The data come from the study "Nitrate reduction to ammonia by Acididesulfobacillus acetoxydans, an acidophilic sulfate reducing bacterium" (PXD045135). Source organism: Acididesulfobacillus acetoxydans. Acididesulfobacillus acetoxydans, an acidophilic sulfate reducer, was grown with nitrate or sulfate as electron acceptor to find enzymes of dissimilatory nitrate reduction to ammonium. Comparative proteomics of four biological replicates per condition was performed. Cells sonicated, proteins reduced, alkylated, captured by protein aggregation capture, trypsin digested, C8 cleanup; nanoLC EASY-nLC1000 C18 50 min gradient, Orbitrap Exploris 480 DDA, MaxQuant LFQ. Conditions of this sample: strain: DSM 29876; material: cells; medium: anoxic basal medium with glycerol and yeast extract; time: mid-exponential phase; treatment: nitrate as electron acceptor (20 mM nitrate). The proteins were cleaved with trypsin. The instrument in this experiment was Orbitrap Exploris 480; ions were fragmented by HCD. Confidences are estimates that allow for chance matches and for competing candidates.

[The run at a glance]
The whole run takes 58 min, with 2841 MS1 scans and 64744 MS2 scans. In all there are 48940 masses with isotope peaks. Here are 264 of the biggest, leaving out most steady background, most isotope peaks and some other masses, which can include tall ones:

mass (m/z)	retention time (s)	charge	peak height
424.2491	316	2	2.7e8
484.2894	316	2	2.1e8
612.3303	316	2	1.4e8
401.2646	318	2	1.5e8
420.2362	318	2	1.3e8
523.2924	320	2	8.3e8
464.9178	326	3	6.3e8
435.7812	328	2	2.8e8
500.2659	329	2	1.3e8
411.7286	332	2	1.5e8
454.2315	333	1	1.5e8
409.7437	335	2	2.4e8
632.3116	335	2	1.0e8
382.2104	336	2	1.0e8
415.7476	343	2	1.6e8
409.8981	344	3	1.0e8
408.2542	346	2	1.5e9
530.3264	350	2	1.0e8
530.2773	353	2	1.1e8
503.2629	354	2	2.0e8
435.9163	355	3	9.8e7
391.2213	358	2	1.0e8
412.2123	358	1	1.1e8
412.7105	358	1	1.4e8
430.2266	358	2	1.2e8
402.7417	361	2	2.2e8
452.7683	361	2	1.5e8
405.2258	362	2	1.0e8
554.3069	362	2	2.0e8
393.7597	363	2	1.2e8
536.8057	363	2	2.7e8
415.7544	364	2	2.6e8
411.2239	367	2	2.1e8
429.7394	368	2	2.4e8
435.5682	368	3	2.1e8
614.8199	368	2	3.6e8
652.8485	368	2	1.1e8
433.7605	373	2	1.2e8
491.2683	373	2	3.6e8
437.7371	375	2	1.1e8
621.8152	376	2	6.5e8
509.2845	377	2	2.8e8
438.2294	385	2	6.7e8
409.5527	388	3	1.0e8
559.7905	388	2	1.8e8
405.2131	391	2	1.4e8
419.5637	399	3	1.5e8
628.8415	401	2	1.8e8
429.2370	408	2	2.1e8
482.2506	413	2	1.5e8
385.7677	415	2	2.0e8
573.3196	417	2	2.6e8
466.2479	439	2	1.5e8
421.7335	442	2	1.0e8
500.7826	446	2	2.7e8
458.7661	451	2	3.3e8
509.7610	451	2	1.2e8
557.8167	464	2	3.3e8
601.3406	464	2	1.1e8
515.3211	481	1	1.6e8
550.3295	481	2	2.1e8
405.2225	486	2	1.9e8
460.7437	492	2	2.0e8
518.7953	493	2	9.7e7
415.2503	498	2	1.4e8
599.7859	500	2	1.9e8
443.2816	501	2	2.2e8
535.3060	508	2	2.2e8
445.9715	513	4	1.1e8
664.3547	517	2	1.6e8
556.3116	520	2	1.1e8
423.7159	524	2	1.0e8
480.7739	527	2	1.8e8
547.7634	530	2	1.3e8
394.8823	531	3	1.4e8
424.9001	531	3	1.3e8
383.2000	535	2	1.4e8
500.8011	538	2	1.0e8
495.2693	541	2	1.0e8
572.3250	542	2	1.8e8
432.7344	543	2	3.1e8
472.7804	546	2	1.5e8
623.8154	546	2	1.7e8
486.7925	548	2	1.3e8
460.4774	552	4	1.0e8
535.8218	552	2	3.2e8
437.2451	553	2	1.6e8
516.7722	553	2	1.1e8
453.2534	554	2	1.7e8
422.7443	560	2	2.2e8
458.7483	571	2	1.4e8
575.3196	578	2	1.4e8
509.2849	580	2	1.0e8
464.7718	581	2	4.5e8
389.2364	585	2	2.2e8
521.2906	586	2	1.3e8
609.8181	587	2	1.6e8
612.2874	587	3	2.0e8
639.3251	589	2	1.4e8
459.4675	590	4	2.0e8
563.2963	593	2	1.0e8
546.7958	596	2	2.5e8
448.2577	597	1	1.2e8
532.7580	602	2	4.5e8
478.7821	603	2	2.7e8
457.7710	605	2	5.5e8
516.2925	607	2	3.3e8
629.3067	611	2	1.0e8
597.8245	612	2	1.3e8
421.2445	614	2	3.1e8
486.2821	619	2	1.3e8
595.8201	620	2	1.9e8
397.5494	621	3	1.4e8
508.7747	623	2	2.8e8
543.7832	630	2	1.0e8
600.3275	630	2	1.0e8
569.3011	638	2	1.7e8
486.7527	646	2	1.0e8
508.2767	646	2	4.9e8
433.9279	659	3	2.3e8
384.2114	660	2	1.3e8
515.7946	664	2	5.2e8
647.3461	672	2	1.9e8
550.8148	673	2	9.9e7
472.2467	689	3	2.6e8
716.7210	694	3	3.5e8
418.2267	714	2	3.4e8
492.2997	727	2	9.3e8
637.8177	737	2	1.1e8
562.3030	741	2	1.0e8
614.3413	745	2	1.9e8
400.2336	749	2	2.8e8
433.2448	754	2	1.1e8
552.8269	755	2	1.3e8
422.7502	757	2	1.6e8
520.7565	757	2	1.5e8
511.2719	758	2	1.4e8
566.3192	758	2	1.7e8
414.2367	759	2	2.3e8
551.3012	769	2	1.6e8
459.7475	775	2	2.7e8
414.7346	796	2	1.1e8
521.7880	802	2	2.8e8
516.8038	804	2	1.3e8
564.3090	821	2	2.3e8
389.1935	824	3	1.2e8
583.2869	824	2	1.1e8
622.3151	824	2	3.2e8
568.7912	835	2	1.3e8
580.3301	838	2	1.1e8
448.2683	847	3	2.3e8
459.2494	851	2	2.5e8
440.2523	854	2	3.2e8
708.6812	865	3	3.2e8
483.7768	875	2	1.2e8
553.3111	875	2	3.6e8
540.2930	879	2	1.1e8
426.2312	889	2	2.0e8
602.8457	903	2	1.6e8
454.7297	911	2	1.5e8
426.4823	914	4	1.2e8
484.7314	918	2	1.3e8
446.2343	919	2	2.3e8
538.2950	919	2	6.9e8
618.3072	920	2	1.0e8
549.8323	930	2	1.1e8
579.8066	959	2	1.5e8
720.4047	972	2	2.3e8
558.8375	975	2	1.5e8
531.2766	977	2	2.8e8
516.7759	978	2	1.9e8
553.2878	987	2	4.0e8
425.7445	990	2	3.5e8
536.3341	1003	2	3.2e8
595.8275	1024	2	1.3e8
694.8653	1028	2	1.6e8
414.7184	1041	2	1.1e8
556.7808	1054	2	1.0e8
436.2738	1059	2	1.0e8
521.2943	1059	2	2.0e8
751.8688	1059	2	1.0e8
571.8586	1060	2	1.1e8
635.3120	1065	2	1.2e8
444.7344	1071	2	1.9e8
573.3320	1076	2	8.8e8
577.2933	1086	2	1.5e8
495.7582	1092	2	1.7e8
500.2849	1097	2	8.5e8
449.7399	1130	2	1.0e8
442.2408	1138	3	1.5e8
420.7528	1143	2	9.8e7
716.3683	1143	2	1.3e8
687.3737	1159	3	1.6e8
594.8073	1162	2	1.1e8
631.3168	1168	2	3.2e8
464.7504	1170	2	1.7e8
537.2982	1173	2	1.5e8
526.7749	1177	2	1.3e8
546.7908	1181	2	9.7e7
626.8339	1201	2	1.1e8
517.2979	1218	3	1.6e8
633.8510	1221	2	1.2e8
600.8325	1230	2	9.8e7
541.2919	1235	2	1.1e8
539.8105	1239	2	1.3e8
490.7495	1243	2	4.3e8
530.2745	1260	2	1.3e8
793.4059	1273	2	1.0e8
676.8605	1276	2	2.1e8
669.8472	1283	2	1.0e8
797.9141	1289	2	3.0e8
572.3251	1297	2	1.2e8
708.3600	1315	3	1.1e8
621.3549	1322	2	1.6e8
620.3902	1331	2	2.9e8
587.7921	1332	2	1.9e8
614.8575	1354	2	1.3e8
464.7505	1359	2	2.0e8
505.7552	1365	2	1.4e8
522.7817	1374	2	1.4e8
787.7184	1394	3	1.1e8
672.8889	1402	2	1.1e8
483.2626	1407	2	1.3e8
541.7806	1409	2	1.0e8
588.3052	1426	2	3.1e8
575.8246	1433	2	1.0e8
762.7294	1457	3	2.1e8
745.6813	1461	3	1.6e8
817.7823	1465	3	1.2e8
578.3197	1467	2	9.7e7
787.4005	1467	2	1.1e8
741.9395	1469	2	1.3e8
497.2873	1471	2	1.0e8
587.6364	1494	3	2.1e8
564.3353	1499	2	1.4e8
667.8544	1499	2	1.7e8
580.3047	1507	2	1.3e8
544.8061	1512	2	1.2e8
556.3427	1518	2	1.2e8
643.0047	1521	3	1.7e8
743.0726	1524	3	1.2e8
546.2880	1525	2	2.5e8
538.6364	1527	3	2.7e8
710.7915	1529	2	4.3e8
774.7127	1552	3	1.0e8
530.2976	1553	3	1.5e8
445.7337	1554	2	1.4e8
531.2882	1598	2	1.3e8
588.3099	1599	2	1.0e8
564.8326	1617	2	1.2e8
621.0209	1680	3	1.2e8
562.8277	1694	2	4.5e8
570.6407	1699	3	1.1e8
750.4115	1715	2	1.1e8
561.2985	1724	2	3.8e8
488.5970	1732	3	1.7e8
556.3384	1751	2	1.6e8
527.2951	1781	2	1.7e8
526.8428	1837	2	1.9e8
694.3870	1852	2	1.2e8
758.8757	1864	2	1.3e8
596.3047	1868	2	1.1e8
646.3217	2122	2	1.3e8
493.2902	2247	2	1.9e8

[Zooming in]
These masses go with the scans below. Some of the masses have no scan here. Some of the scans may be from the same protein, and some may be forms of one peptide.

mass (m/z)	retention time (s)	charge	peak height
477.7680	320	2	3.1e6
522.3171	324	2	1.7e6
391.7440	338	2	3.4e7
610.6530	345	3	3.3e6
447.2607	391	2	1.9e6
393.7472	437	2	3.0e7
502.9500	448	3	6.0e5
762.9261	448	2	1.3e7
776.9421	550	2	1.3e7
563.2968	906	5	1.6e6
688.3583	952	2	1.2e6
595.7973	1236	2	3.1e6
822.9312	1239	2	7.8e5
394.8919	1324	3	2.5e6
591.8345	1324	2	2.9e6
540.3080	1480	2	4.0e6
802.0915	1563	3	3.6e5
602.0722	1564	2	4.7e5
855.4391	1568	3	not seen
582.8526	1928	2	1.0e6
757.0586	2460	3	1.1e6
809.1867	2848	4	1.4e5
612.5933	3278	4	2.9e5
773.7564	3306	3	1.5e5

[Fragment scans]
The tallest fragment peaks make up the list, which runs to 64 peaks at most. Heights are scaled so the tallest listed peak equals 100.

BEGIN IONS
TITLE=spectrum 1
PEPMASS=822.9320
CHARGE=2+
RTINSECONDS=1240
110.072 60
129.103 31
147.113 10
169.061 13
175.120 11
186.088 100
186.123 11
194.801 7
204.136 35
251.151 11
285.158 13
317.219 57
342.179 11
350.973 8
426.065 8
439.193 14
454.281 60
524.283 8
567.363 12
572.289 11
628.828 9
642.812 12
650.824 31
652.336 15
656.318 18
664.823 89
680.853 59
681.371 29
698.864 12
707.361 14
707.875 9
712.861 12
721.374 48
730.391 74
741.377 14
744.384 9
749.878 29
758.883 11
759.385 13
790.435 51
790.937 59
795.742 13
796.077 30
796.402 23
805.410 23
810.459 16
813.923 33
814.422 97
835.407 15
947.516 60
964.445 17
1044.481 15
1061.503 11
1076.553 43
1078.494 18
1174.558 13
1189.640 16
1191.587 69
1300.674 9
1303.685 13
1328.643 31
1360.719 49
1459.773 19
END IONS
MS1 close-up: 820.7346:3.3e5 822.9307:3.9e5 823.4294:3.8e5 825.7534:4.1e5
What it could be:
1. MGPLASIMEMIPGIGK 0.90
Protein: Signal recognition particle protein (ffh, A0A8S0XCP6)
Assigned peaks: {"129.103": "y1-H2O", "147.113": "y1", "186.123": "y2-H2O", "204.136": "y2", "317.219": "y3", "813.923": "precursor-H2O^2", "814.422": "precursor-NH3^2", "1174.558": "b11", "1328.643": "b13"}

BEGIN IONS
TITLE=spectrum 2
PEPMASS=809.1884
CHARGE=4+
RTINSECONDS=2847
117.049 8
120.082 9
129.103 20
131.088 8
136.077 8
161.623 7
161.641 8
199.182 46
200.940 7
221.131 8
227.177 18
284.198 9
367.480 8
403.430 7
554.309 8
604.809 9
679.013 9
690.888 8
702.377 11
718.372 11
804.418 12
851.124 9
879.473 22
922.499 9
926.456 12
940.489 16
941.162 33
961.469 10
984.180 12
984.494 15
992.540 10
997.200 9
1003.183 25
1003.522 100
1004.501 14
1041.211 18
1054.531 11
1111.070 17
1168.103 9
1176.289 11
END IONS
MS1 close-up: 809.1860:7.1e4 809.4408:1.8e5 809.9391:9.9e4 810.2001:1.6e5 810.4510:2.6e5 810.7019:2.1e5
What it could be:
1. ILGMGDVLTLIEKAQQAFDEKKAAEMQQK 0.60
Protein: Signal recognition particle protein (ffh, A0A8S0XCP6), if the peptide is right
Assigned peaks: {"120.082": "imm F", "129.103": "y1-H2O", "199.182": "a2", "227.177": "b2", "284.198": "b3", "940.489": "y25^3", "984.180": "y26^3", "1003.183": "y27^3", "1054.531": "y18^2", "1111.070": "y19^2"}

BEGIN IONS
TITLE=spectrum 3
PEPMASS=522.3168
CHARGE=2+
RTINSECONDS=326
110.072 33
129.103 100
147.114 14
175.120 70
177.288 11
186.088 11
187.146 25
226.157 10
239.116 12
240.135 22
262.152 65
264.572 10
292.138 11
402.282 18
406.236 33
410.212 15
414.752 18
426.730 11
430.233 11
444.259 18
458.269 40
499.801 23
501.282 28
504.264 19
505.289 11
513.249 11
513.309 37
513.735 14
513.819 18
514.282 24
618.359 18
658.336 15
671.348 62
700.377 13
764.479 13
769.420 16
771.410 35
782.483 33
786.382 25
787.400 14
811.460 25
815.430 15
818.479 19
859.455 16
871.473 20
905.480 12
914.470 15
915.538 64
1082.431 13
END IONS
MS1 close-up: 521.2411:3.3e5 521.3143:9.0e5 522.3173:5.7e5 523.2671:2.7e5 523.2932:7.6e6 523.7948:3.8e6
What it could be:
1. KPSIIKDSR 0.99
Protein: Signal recognition particle protein (ffh, A0A8S0XCP6)
Assigned peaks: {"175.120": "y1", "226.157": "b2", "262.152": "y2", "458.269": "y8^2", "513.309": "precursor-H2O^2", "618.359": "y5", "764.479": "b7-H2O", "782.483": "b7", "818.479": "y7", "915.538": "y8"}

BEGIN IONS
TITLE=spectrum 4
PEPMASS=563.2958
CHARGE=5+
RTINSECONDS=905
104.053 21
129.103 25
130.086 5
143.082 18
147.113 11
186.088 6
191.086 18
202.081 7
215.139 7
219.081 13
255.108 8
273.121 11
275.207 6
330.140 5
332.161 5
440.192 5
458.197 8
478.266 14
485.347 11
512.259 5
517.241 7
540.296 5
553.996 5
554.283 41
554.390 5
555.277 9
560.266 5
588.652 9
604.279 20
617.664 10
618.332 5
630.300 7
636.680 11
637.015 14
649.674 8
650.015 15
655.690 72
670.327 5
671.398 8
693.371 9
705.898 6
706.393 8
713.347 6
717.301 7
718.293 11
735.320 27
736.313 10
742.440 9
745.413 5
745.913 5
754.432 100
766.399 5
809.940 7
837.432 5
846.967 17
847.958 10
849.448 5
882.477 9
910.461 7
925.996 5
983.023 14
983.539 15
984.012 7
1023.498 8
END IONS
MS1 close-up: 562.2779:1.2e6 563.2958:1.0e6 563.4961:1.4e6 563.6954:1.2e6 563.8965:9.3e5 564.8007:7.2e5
What it could be:
1. SMITGNMIGGSAGQPPKKDEAAGEPLKK 0.99
Protein: Beta-defensin antibiotic antimicrobial defensin beta signal defensin bd-32 defb-32 (DEACI_2519, A0A8S0W8J0)
Assigned peaks: {"104.053": "imm M", "129.103": "y1-H2O", "130.086": "y1-NH3", "143.082": "int AA", "147.113": "y1", "186.088": "int GQ", "191.086": "a2", "202.081": "int GGS", "215.139": "int IT", "219.081": "b2", "255.108": "int TGN-H2O", "273.121": "int TGN", "275.207": "y2", "332.161": "b3", "485.347": "y4", "588.652": "y17^3", "604.279": "b6", "617.664": "y18^3", "636.680": "y19^3", "637.015": "y19^3 13C", "655.690": "y20^3", "671.398": "y6", "693.371": "y21^3", "705.898": "y13^2", "717.301": "b7-H2O", "718.293": "b7-NH3", "735.320": "b7", "742.440": "y7", "745.413": "y14-H2O^2", "745.913": "y14-NH3^2", "754.432": "y14^2", "809.940": "y15-NH3^2", "846.967": "y16^2", "882.477": "y17^2", "925.996": "y18^2", "983.023": "y20^2"}

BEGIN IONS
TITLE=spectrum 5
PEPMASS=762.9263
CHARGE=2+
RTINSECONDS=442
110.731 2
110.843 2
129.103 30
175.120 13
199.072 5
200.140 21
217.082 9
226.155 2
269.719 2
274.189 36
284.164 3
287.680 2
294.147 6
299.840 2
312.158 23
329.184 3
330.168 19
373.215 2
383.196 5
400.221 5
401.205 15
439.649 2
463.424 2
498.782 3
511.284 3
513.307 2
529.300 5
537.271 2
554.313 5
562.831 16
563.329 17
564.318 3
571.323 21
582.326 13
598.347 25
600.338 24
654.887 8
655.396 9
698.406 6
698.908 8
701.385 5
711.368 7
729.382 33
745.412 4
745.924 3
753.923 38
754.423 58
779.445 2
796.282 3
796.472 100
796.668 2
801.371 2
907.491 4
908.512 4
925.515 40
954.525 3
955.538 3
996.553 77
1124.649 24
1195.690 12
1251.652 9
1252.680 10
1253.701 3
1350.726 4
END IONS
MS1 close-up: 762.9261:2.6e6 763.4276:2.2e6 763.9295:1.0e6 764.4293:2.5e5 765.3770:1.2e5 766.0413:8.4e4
What it could be:
1. ESIAKAEPKPAEVR 0.99
Protein: Beta-defensin antibiotic antimicrobial defensin beta signal defensin bd-32 defb-32 (DEACI_2519, A0A8S0W8J0)
Assigned peaks: {"175.120": "y1", "199.072": "b2-H2O", "200.140": "int AK", "217.082": "b2", "226.155": "int PK", "274.189": "y2", "312.158": "b3-H2O", "329.184": "int KAE", "330.168": "b3", "383.196": "b4-H2O", "400.221": "int AKAE", "401.205": "b4", "498.782": "y9^2", "529.300": "b5", "554.313": "y10-NH3^2", "562.831": "y10^2", "563.329": "y10^2 13C", "571.323": "y5", "582.326": "b6-H2O", "598.347": "y11^2", "600.338": "b6", "654.887": "y12^2", "698.406": "y13^2", "698.908": "y13^2 13C", "701.385": "a7", "711.368": "b7-H2O", "729.382": "b7", "753.923": "precursor-H2O^2", "754.423": "precursor-H2O^2 13C", "779.445": "y7-NH3", "796.472": "y7", "925.515": "y8", "954.525": "b9", "996.553": "y9", "1124.649": "y10", "1195.690": "y11", "1350.726": "b13"}

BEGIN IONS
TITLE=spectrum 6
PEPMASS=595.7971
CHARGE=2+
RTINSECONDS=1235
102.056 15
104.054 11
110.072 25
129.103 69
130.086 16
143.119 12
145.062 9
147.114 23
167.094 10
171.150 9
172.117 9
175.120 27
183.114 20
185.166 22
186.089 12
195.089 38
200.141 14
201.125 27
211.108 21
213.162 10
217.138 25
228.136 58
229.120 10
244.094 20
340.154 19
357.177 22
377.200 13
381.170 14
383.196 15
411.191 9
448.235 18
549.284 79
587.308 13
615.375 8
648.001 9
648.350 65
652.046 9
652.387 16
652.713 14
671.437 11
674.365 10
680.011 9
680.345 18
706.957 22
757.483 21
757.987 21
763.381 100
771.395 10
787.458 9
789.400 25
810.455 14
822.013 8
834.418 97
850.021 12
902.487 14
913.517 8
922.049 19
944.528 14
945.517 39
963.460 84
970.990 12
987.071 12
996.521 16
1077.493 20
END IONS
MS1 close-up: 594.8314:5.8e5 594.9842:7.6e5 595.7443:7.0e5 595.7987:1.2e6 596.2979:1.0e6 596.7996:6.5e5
What it could be:
1. LNEADVTAAMR 0.99
Protein: Signal recognition particle protein (ffh, A0A8S0XCP6)
Assigned peaks: {"102.056": "imm E", "104.054": "imm M", "175.120": "y1", "183.114": "int VT-H2O", "200.141": "a2", "201.125": "int VT", "211.108": "b2-NH3", "228.136": "b2", "244.094": "int NE", "340.154": "b3-NH3", "357.177": "b3", "377.200": "y3", "411.191": "b4-NH3", "448.235": "y4", "549.284": "y5", "648.350": "y6", "763.381": "y7", "834.418": "y8", "963.460": "y9", "1077.493": "y10"}

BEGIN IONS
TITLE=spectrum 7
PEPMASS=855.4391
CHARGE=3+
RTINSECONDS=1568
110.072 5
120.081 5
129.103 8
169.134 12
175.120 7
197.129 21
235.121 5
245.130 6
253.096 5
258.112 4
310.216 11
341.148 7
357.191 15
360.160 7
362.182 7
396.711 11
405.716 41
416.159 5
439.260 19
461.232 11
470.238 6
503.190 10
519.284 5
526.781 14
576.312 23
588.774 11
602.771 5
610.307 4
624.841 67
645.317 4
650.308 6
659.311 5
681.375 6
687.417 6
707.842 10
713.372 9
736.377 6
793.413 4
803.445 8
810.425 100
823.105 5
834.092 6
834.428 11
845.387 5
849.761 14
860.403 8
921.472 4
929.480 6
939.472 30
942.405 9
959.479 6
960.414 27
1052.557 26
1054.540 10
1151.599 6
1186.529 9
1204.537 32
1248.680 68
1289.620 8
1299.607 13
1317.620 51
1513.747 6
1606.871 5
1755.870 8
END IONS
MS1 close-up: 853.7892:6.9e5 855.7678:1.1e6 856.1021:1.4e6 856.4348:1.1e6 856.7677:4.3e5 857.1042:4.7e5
What it could be: not identified

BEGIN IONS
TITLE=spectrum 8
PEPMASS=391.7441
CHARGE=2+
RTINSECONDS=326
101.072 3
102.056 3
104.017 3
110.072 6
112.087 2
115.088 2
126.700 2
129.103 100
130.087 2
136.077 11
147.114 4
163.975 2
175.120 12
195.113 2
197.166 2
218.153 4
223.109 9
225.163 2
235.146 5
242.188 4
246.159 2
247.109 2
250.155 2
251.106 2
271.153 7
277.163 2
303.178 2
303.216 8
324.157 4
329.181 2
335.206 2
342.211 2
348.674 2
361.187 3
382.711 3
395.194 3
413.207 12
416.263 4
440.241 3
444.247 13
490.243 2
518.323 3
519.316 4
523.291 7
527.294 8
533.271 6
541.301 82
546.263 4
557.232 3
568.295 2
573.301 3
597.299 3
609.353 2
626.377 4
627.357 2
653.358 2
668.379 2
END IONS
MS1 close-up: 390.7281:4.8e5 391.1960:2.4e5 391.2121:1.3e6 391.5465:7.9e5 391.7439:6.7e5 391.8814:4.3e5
What it could be:
1. LKPPEAK 0.85
Protein: Beta-defensin antibiotic antimicrobial defensin beta signal defensin bd-32 defb-32 (DEACI_2519, A0A8S0W8J0)
Assigned peaks: {"102.056": "imm E", "129.103": "y1-H2O", "130.087": "y1-NH3", "147.114": "y1", "218.153": "y2", "225.163": "b2-NH3", "242.188": "b2", "271.153": "y5^2", "324.157": "int PPE", "329.181": "y3-H2O", "335.206": "y6^2", "395.194": "int PPEA", "444.247": "y4", "523.291": "y5-H2O", "541.301": "y5"}

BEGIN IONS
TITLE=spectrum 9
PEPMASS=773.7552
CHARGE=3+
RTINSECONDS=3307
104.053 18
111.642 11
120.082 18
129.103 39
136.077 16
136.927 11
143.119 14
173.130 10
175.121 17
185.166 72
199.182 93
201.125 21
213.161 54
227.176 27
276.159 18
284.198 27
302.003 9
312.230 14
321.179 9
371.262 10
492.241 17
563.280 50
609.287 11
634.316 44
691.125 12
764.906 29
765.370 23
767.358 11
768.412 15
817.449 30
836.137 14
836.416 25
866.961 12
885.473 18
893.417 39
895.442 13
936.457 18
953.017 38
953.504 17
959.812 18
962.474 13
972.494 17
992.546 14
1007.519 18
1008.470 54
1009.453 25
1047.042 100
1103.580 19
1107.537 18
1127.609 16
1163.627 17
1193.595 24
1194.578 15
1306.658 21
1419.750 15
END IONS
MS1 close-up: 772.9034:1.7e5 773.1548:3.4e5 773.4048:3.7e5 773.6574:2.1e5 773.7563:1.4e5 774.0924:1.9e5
What it could be:
1. ILGMGDVLTLIEKAQQAFDEK 0.99
Protein: Signal recognition particle protein (ffh, A0A8S0XCP6)
Assigned peaks: {"104.053": "imm M", "120.082": "imm F", "129.103": "y1-H2O", "199.182": "a2", "227.176": "b2", "276.159": "y2", "284.198": "b3", "609.287": "y5", "817.449": "y14^2", "866.961": "y15^2", "936.457": "y8", "953.017": "y17^2", "1047.042": "y19^2", "1103.580": "y20^2", "1193.595": "y10", "1306.658": "y11", "1419.750": "y12"}
Probable co-eluting peptide: IVVAYDKTGKPITTHDLEVDGAMAAWMR (4+), giving y1 175.121, b2 213.161, b3 312.230, y3 492.241, y4 563.280, y5 634.316, y8 893.417

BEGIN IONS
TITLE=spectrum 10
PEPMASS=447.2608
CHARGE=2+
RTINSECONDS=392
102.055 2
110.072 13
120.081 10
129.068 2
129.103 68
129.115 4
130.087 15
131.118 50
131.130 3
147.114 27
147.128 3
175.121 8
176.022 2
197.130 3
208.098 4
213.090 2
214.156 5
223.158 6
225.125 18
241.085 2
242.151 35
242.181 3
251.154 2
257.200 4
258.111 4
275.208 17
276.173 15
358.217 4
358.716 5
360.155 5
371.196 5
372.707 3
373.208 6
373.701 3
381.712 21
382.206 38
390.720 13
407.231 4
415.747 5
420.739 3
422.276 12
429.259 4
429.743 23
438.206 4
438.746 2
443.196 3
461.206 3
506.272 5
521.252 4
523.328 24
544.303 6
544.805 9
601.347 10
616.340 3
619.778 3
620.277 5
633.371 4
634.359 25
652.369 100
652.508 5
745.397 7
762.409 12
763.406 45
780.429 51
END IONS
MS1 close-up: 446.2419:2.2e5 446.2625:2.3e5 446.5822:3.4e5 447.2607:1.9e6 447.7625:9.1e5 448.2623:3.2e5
What it could be:
1. LQETFKK 0.99
Protein: Signal recognition particle protein (ffh, A0A8S0XCP6)
Assigned peaks: {"102.055": "imm E", "120.081": "imm F", "129.103": "y1-H2O", "130.087": "y1-NH3", "147.114": "y1", "214.156": "a2", "225.125": "b2-NH3", "242.151": "b2", "257.200": "y2-H2O", "258.111": "int QE", "275.208": "y2", "276.173": "int FK", "371.196": "b3", "381.712": "y6-H2O^2", "382.206": "y6-NH3^2", "390.720": "y6^2", "422.276": "y3", "438.746": "precursor-NH3^2", "523.328": "y4", "634.359": "y5-H2O", "652.369": "y5", "762.409": "y6-H2O", "763.406": "y6-NH3", "780.429": "y6"}

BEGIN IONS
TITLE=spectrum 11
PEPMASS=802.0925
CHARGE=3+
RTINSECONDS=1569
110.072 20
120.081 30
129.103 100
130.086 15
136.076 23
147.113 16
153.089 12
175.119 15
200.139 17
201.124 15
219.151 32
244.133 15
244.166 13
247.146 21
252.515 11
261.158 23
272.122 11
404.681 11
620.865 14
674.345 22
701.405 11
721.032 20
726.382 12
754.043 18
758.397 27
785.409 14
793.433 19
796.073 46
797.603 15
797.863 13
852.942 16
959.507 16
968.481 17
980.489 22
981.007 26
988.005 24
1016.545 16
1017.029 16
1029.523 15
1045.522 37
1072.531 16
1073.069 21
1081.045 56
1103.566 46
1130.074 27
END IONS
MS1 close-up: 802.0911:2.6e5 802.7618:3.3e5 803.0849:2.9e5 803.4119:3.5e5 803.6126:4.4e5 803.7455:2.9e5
What it could be:
1. KATGELTGGFSDIVRNPTDALNK 0.90
Protein: MttA/Hcf106 family (DEACI_2413, A0A8S0Y377)
Assigned peaks: {"120.081": "imm F", "129.103": "y1-H2O", "130.086": "y1-NH3", "147.113": "y1", "200.139": "b2", "244.133": "b5^2", "261.158": "y2", "620.865": "y11^2", "758.397": "b8", "796.073": "precursor-H2O^3", "959.507": "y18^2", "980.489": "b19^2", "1130.074": "y22-NH3^2"}

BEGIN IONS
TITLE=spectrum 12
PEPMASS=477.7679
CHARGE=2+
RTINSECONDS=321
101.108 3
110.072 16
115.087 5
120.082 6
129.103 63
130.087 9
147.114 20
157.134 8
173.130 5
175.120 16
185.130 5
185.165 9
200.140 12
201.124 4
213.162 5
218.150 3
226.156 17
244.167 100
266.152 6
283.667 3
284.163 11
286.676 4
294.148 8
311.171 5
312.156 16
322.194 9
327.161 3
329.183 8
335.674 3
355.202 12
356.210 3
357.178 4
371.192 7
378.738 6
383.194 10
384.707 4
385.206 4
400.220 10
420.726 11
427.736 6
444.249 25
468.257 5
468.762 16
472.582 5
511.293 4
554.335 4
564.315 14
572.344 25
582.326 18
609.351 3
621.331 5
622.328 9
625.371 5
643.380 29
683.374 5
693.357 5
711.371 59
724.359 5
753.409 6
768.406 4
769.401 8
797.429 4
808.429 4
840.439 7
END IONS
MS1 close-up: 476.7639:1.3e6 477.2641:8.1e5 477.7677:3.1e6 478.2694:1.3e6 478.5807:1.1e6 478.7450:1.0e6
What it could be:
1. [-18.0106]-ESIAKAEPK 0.70
Protein: Beta-defensin antibiotic antimicrobial defensin beta signal defensin bd-32 defb-32 (DEACI_2519, A0A8S0W8J0), if the peptide is right
Assigned peaks: {"101.108": "imm K", "129.103": "y1-H2O", "130.087": "y1-NH3", "147.114": "y1", "157.134": "int IA-CO", "173.130": "int SI-CO", "185.130": "int IA", "200.140": "int AK", "201.124": "int SI", "226.156": "y2-H2O", "244.167": "y2", "284.163": "a3", "286.676": "y5^2", "294.148": "b3-H2O", "311.171": "int KAE-H2O", "312.156": "b3", "322.194": "y6^2", "329.183": "int KAE", "355.202": "y3-H2O", "378.738": "y7^2", "383.194": "b4", "400.220": "int AKAE", "444.249": "y4", "468.762": "precursor-H2O^2", "511.293": "b5", "554.335": "y5-H2O", "564.315": "b6-H2O", "572.344": "y5", "582.326": "b6", "625.371": "y6-H2O", "643.380": "y6", "683.374": "a7", "693.357": "b7-H2O", "711.371": "b7", "808.429": "b8"}

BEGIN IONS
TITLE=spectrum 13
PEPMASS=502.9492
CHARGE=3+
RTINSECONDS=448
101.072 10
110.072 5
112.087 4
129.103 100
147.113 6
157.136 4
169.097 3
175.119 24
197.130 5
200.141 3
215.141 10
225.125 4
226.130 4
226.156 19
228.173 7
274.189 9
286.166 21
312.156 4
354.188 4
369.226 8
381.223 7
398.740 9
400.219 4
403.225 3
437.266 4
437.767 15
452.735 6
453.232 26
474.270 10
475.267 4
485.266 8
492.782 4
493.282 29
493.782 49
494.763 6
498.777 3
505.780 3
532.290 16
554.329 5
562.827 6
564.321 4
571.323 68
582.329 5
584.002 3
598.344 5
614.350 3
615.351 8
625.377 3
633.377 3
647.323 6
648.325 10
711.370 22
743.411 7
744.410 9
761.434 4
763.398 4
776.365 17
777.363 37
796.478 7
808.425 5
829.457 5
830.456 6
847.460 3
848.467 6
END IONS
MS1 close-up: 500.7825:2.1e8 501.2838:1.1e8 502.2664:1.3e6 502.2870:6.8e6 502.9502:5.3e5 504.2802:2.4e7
Relative to scan 5, this peptide measures about 18.01 Da lighter. Shared peaks include scan 5's y1, y2, y5, y7, y9^2, y10^2 and y11^2. Shifted by that mass: that scan's b3 to 312.156, b6 to 582.329, b7 to 711.370.
What it could be:
1. [-18.0106]-ESIAKAEPKPAEVR 0.65
Protein: Beta-defensin antibiotic antimicrobial defensin beta signal defensin bd-32 defb-32 (DEACI_2519, A0A8S0W8J0), if the peptide is right
Assigned peaks: {"112.087": "imm R-NH3", "175.119": "y1", "274.189": "y2", "286.166": "y5^2", "312.156": "b3", "398.740": "y7^2", "400.219": "int AKAE", "403.225": "y3", "474.270": "y4", "493.282": "b5-H2O", "498.777": "y9^2", "554.329": "a6", "562.827": "y10^2", "564.321": "b6-H2O", "571.323": "y5", "582.329": "b6", "598.344": "y11^2", "711.370": "b7", "796.478": "y7", "808.425": "b8"}

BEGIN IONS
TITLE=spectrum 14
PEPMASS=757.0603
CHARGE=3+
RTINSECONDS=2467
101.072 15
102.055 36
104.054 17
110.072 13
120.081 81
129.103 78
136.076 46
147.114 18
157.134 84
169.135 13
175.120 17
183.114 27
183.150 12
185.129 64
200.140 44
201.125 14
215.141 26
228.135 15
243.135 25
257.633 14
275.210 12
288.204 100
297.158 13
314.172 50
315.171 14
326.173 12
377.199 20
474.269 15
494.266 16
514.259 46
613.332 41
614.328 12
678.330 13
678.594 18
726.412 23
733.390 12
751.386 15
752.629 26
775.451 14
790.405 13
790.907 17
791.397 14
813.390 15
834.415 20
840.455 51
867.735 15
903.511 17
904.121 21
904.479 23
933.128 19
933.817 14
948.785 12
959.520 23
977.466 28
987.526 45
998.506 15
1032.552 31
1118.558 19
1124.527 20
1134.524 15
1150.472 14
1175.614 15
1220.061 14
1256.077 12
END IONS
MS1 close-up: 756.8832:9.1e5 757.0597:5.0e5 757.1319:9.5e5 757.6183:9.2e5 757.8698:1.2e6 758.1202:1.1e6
What it could be:
1. KQEFSLEDFLEQMQQLKK 0.99
Protein: Signal recognition particle protein (ffh, A0A8S0XCP6)
Assigned peaks: {"101.072": "imm Q", "102.055": "imm E", "104.054": "imm M", "120.081": "imm F", "129.103": "y1-H2O", "147.114": "y1", "275.210": "y2", "733.390": "b6", "751.386": "precursor-NH3^3", "775.451": "y6", "813.390": "b13^2", "903.511": "y7", "977.466": "b8", "998.506": "y16-NH3^2", "1032.552": "y8", "1124.527": "b9"}
Probable co-eluting peptide: ALELYGIPRDSYSGEEEMFNLVHAMR (4+), giving y1 175.120, b2 185.129, b3 314.172, y3 377.199, y4 514.259, y6 726.412, y7 840.455, y8 987.526, y9 1118.558

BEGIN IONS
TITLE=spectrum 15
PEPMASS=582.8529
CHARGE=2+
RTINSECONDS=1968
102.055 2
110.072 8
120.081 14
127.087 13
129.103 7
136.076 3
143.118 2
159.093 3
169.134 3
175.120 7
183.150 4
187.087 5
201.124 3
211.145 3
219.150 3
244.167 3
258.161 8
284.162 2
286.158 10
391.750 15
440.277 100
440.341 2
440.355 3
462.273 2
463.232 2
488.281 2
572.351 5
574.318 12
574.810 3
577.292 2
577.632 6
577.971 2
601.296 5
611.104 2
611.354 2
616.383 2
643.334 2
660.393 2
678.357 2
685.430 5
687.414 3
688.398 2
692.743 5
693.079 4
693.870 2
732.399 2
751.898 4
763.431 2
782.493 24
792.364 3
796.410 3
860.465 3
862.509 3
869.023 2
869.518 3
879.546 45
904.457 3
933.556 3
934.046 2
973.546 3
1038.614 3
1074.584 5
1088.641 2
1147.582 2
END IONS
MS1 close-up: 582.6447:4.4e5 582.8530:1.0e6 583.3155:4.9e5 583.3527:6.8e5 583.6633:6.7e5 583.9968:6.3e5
What it could be:
1. VWPPLLQGVR 0.99
Protein: Beta-defensin antibiotic antimicrobial defensin beta signal defensin bd-32 defb-32 (DEACI_2519, A0A8S0W8J0)
Assigned peaks: {"159.093": "imm W", "175.120": "y1", "183.150": "int PL-CO", "211.145": "int PL", "258.161": "a2", "286.158": "b2", "391.750": "y7^2", "440.277": "y8^2", "572.351": "y5", "782.493": "y7", "879.546": "y8"}

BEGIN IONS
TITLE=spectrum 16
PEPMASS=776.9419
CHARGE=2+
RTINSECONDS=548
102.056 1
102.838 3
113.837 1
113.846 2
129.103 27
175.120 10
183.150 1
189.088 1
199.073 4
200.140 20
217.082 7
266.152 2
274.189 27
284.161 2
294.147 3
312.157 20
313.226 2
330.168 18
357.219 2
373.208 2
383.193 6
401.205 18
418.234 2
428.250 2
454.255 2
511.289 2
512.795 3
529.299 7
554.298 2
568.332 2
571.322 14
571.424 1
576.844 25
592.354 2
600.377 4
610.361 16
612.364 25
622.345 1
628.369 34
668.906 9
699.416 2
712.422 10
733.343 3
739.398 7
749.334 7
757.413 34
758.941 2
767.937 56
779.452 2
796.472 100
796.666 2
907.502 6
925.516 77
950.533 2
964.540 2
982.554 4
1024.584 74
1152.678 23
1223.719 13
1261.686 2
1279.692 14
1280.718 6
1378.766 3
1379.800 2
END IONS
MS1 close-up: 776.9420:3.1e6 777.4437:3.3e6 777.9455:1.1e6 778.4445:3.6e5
What it could be:
1. ESIAKVEPKPAEVR 0.99
Protein: Beta-defensin antibiotic antimicrobial defensin beta signal defensin bd-32 defb-32 (DEACI_2519, A0A8S0W8J0)
Assigned peaks: {"102.056": "a1", "175.120": "y1", "189.088": "a2", "199.073": "b2-H2O", "200.140": "int AK", "217.082": "b2", "274.189": "y2", "312.157": "b3-H2O", "313.226": "int IAK", "330.168": "b3", "373.208": "a4", "383.193": "b4-H2O", "401.205": "b4", "428.250": "int AKVE", "454.255": "y8-H2O^2", "511.289": "b5-H2O", "512.795": "y9^2", "529.299": "b5", "554.298": "y5-NH3", "568.332": "y10-NH3^2", "571.322": "y5", "576.844": "y10^2", "600.377": "a6", "610.361": "b6-H2O", "612.364": "y11^2", "628.369": "b6", "668.906": "y12^2", "699.416": "y6", "712.422": "y13^2", "739.398": "b7-H2O", "757.413": "b7", "767.937": "precursor-H2O^2", "779.452": "y7-NH3", "796.472": "y7", "907.502": "y8-H2O", "925.516": "y8", "982.554": "b9", "1024.584": "y9", "1152.678": "y10", "1223.719": "y11", "1261.686": "b12-H2O", "1279.692": "b12", "1378.766": "b13"}

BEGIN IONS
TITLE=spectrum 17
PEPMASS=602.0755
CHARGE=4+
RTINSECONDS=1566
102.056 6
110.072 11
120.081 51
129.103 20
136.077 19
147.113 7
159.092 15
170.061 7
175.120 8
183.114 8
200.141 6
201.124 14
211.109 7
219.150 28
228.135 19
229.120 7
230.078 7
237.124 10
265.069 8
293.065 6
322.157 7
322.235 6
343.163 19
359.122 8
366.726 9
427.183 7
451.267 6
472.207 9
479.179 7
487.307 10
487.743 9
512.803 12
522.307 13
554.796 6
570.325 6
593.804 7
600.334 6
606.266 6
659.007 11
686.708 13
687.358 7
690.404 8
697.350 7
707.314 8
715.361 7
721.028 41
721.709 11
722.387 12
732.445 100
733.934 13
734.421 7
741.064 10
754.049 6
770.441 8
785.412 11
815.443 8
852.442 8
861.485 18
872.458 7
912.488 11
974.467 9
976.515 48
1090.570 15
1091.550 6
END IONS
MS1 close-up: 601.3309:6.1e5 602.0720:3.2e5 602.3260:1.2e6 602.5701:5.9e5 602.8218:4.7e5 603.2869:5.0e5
What it could be:
1. KATGELTGGFSDIVRNPTDALNK picked at isotope +1 0.60
Protein: MttA/Hcf106 family (DEACI_2413, A0A8S0Y377), if the peptide is right
Assigned peaks: {"102.056": "imm E", "120.081": "imm F", "129.103": "y1-H2O", "147.113": "y1", "183.114": "b2-NH3", "200.141": "b2", "600.334": "b6", "715.361": "b21^3", "852.442": "y16^2", "872.458": "y8"}

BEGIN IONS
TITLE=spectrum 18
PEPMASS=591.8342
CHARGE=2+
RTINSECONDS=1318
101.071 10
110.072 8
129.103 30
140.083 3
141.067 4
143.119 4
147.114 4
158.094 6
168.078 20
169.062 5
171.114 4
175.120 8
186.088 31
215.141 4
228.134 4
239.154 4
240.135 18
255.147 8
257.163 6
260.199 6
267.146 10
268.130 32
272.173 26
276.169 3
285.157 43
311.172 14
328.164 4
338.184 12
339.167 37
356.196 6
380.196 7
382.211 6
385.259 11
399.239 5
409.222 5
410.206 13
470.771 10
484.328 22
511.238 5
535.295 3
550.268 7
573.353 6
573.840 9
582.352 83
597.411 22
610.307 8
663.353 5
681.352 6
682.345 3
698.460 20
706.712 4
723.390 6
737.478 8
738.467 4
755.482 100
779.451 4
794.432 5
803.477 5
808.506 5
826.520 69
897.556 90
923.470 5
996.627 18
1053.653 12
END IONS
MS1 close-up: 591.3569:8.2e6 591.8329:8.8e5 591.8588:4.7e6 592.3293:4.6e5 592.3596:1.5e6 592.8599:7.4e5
What it could be:
1. LEHMVLAEKL 0.90
Protein: S-adenosyl-L-methionine-dependent methyltransferase (DEACI_2811, A0A8S0X6D3)
Assigned peaks: {"110.072": "imm H", "215.141": "a2", "260.199": "y2", "380.196": "b3", "470.771": "y8^2", "511.238": "b4", "535.295": "y9^2", "610.307": "b5", "723.390": "b6", "794.432": "b7", "803.477": "y7", "923.470": "b8"}
Probable co-eluting peptide: QGVAAGTIVIPR (2+), giving y1 175.120, b2 186.088, y2 272.173, b3 285.157, b4 356.196, y3 385.259, y4 484.328, y5 597.411, y6 698.460, y7 755.482, y8 826.520, y9 897.556, y10 996.627, y11 1053.653

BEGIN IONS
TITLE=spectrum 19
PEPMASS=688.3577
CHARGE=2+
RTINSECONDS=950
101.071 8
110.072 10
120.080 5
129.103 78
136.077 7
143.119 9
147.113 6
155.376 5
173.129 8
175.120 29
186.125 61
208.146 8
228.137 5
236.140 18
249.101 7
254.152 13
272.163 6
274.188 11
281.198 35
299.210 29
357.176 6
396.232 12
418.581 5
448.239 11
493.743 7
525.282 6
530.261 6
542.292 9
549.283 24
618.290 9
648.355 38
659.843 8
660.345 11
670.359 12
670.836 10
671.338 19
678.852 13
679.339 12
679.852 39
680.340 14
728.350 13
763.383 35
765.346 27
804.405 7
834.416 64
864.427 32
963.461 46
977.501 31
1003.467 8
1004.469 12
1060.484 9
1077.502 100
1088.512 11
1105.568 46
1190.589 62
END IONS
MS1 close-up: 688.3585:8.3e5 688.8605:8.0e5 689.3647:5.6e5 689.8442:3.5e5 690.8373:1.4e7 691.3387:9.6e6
Compared with scan 6, this peptide measures about 185.12 Da heavier. Recurring here: that scan's y1, y4, y5, y6, y7, y8, y9 and y10. Shifted by that mass: scan 6's b3 to 542.292 (b5 here).
What it could be:
1. GKLNEADVTAAMR 0.99
Protein: Signal recognition particle protein (ffh, A0A8S0XCP6)
Assigned peaks: {"175.120": "y1", "186.125": "b2", "228.137": "int LN", "254.152": "int VTA-H2O", "272.163": "int VTA", "281.198": "b3-H2O", "299.210": "b3", "357.176": "int LNE", "396.232": "b4-NH3", "448.239": "y4", "542.292": "b5", "549.283": "y5", "648.355": "y6", "659.843": "y12^2", "660.345": "y12^2 13C", "679.339": "precursor-H2O^2", "679.852": "precursor-NH3^2", "728.350": "b7", "763.383": "y7", "834.416": "y8", "963.461": "y9", "1060.484": "y10-NH3", "1077.502": "y10", "1190.589": "y11"}

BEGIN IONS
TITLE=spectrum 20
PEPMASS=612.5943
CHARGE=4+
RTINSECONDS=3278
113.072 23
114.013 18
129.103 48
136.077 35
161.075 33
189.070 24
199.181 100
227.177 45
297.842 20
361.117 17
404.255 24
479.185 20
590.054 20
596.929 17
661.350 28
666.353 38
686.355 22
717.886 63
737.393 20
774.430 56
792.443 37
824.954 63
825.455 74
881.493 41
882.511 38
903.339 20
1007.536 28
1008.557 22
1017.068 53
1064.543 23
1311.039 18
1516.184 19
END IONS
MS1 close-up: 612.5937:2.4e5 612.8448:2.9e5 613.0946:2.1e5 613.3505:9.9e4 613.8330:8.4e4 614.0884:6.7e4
Compared with scan 9, this peptide measures about 128.10 Da heavier. Recurring here: scan 9's b2. Shifted by that mass, divided by the ion's charge: that scan's y2 to 404.255 (y3 here), y5 to 737.393 (y6 here), y8 to 1064.543 (y9 here), y14^2 to 881.493 (y15^2 here), y17^2 to 1017.068 (y18^2 here).
What it could be:
1. ILGMGDVLTLIEKAQQAFDEKK 0.90
Protein: Signal recognition particle protein (ffh, A0A8S0XCP6)
Assigned peaks: {"129.103": "y1-H2O", "161.075": "int GM-CO", "189.070": "int GM", "199.181": "a2", "227.177": "b2", "361.117": "int GMGD", "404.255": "y3", "661.350": "y11^2", "666.353": "y5", "686.355": "b7", "717.886": "y12^2", "737.393": "y6", "774.430": "y13^2", "824.954": "y14^2", "825.455": "y14^2 13C", "881.493": "y15^2", "882.511": "b17-H2O^2", "1008.557": "y18-NH3^2", "1017.068": "y18^2", "1064.543": "y9"}

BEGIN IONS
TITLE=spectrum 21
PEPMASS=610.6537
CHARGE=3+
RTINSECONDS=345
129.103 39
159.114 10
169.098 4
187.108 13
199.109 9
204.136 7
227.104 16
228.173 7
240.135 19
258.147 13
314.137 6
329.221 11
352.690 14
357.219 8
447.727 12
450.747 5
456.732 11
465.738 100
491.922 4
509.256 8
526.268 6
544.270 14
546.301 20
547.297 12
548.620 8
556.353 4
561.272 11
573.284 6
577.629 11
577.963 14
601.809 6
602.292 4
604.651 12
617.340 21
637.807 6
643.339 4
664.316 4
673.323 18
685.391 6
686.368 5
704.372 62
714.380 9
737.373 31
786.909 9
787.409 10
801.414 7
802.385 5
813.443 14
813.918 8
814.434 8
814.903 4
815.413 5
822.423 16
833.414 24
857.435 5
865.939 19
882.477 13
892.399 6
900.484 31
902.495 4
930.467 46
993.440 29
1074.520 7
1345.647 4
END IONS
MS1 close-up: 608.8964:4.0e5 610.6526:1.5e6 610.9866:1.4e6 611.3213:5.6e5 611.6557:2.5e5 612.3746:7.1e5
What it could be:
1. VSAVKAEAGSPESAGREGK 0.99
Protein: Beta-defensin antibiotic antimicrobial defensin beta signal defensin bd-32 defb-32 (DEACI_2519, A0A8S0W8J0)
Assigned peaks: {"129.103": "y1-H2O", "159.114": "a2", "169.098": "b2-H2O", "187.108": "b2", "199.109": "int PE-CO", "204.136": "y2", "227.104": "int PE", "228.173": "int VK", "240.135": "b3-H2O", "258.147": "b3", "314.137": "int SPE", "329.221": "a4", "352.690": "y7^2", "357.219": "b4", "450.747": "b10^2", "456.732": "y9-H2O^2", "465.738": "y9^2", "509.256": "y10^2", "546.301": "y5", "548.620": "y17^3", "556.353": "b6", "573.284": "y12^2", "577.629": "y18^3", "577.963": "y18^3 13C", "604.651": "precursor-H2O^3", "617.340": "y6", "637.807": "y13^2", "664.316": "y14-H2O^2", "673.323": "y14^2", "685.391": "b7", "686.368": "y7-H2O", "704.372": "y7", "737.373": "y15^2", "786.909": "y16^2", "787.409": "y16^2 13C", "813.443": "b9", "813.918": "b17^2", "815.413": "y8-H2O", "822.423": "y17^2", "833.414": "y8", "857.435": "y18-NH3^2", "865.939": "y18^2", "882.477": "b10-H2O", "900.484": "b10", "930.467": "y9", "1074.520": "y11", "1345.647": "y14"}

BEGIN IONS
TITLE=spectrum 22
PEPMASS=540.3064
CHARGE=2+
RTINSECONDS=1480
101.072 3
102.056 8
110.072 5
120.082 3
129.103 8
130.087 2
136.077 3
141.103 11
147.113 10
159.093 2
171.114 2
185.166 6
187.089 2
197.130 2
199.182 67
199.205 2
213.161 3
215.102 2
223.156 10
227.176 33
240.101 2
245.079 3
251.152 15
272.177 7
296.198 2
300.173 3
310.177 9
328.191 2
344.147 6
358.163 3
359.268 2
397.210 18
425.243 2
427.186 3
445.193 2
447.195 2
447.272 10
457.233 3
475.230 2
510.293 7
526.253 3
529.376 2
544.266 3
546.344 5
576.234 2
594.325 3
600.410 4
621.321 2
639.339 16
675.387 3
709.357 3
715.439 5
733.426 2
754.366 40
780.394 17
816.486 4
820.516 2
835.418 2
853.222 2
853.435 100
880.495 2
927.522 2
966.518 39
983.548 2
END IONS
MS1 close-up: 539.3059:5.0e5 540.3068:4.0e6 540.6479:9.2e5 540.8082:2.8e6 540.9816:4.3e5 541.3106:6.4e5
What it could be:
1. ILVDELSYK 0.99
Protein: S-adenosyl-L-methionine-dependent methyltransferase (DEACI_2811, A0A8S0X6D3)
Assigned peaks: {"102.056": "imm E", "129.103": "y1-H2O", "130.087": "y1-NH3", "136.077": "imm Y", "147.113": "y1", "185.166": "int LV-CO", "199.182": "a2", "213.161": "int LV", "215.102": "int VD", "227.176": "b2", "245.079": "int DE", "310.177": "y2", "328.191": "int LVD", "344.147": "int VDE", "358.163": "int DEL", "397.210": "y3", "445.193": "int DELS", "457.233": "int LVDE", "510.293": "y4", "621.321": "y5-H2O", "639.339": "y5", "754.366": "y6", "835.418": "y7-H2O", "853.435": "y7", "966.518": "y8"}
Probable co-eluting peptide: HIPVVEQTDAGLLVK (3+), giving b2 251.152, y3 359.268, b4 447.272, y5 529.376, b5 546.344, y6 600.410, b6 675.387, y7 715.439, y8 816.486

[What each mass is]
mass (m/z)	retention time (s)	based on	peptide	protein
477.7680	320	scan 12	[-18.0106]-ESIAKAEPK (uncertain)	Beta-defensin antibiotic antimicrobial defensin beta signal defensin bd-32 defb-32 (A0A8S0W8J0), if the peptide is right
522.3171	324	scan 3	KPSIIKDSR	ffh
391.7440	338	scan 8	LKPPEAK	Beta-defensin antibiotic antimicrobial defensin beta signal defensin bd-32 defb-32 (A0A8S0W8J0)
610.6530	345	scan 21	VSAVKAEAGSPESAGREGK	Beta-defensin antibiotic antimicrobial defensin beta signal defensin bd-32 defb-32 (A0A8S0W8J0)
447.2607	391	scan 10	LQETFKK	ffh
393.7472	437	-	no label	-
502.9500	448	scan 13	[-18.0106]-ESIAKAEPKPAEVR (uncertain)	Beta-defensin antibiotic antimicrobial defensin beta signal defensin bd-32 defb-32 (A0A8S0W8J0), if the peptide is right
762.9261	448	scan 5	ESIAKAEPKPAEVR	Beta-defensin antibiotic antimicrobial defensin beta signal defensin bd-32 defb-32 (A0A8S0W8J0)
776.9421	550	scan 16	ESIAKVEPKPAEVR	Beta-defensin antibiotic antimicrobial defensin beta signal defensin bd-32 defb-32 (A0A8S0W8J0)
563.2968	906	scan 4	SMITGNMIGGSAGQPPKKDEAAGEPLKK	Beta-defensin antibiotic antimicrobial defensin beta signal defensin bd-32 defb-32 (A0A8S0W8J0)
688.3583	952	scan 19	GKLNEADVTAAMR	ffh
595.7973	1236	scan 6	LNEADVTAAMR	ffh
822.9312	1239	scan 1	MGPLASIMEMIPGIGK	ffh
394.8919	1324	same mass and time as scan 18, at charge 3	LEHMVLAEKL	S-adenosyl-L-methionine-dependent methyltransferase (A0A8S0X6D3)
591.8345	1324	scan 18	LEHMVLAEKL	S-adenosyl-L-methionine-dependent methyltransferase (A0A8S0X6D3)
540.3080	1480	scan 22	ILVDELSYK	S-adenosyl-L-methionine-dependent methyltransferase (A0A8S0X6D3)
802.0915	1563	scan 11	KATGELTGGFSDIVRNPTDALNK	MttA/Hcf106 family (A0A8S0Y377)
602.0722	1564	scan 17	KATGELTGGFSDIVRNPTDALNK picked at isotope +1 (uncertain)	MttA/Hcf106 family (A0A8S0Y377), if the peptide is right
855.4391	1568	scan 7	no label	-
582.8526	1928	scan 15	VWPPLLQGVR	Beta-defensin antibiotic antimicrobial defensin beta signal defensin bd-32 defb-32 (A0A8S0W8J0)
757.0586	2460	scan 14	KQEFSLEDFLEQMQQLKK	ffh
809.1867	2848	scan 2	ILGMGDVLTLIEKAQQAFDEKKAAEMQQK (uncertain)	ffh, if the peptide is right
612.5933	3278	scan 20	ILGMGDVLTLIEKAQQAFDEKK	ffh
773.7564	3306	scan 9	ILGMGDVLTLIEKAQQAFDEK	ffh

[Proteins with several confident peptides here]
- Scans 1, 3, 6, 9, 10, 14, 19 and 20: 8 peptides of Signal recognition particle protein (ffh, A0A8S0XCP6). These scans cover residues 9-15, 20-32, 292-313, 323-356 and 385-393 of its 448 residues. Scan 2 may belong here too.
- Scans 4, 5, 8, 15, 16 and 21: 6 peptides of Beta-defensin antibiotic antimicrobial defensin beta signal defensin bd-32 defb-32 (DEACI_2519, A0A8S0W8J0). These scans cover residues 172-199, 245-254, 311-338 and 472-497 of its 630 residues. Scans 12 and 13 may belong here too.
- Scans 18 and 22: 2 peptides of S-adenosyl-L-methionine-dependent methyltransferase (DEACI_2811, A0A8S0X6D3). These scans cover residues 93-101 and 343-352 of its 352 residues.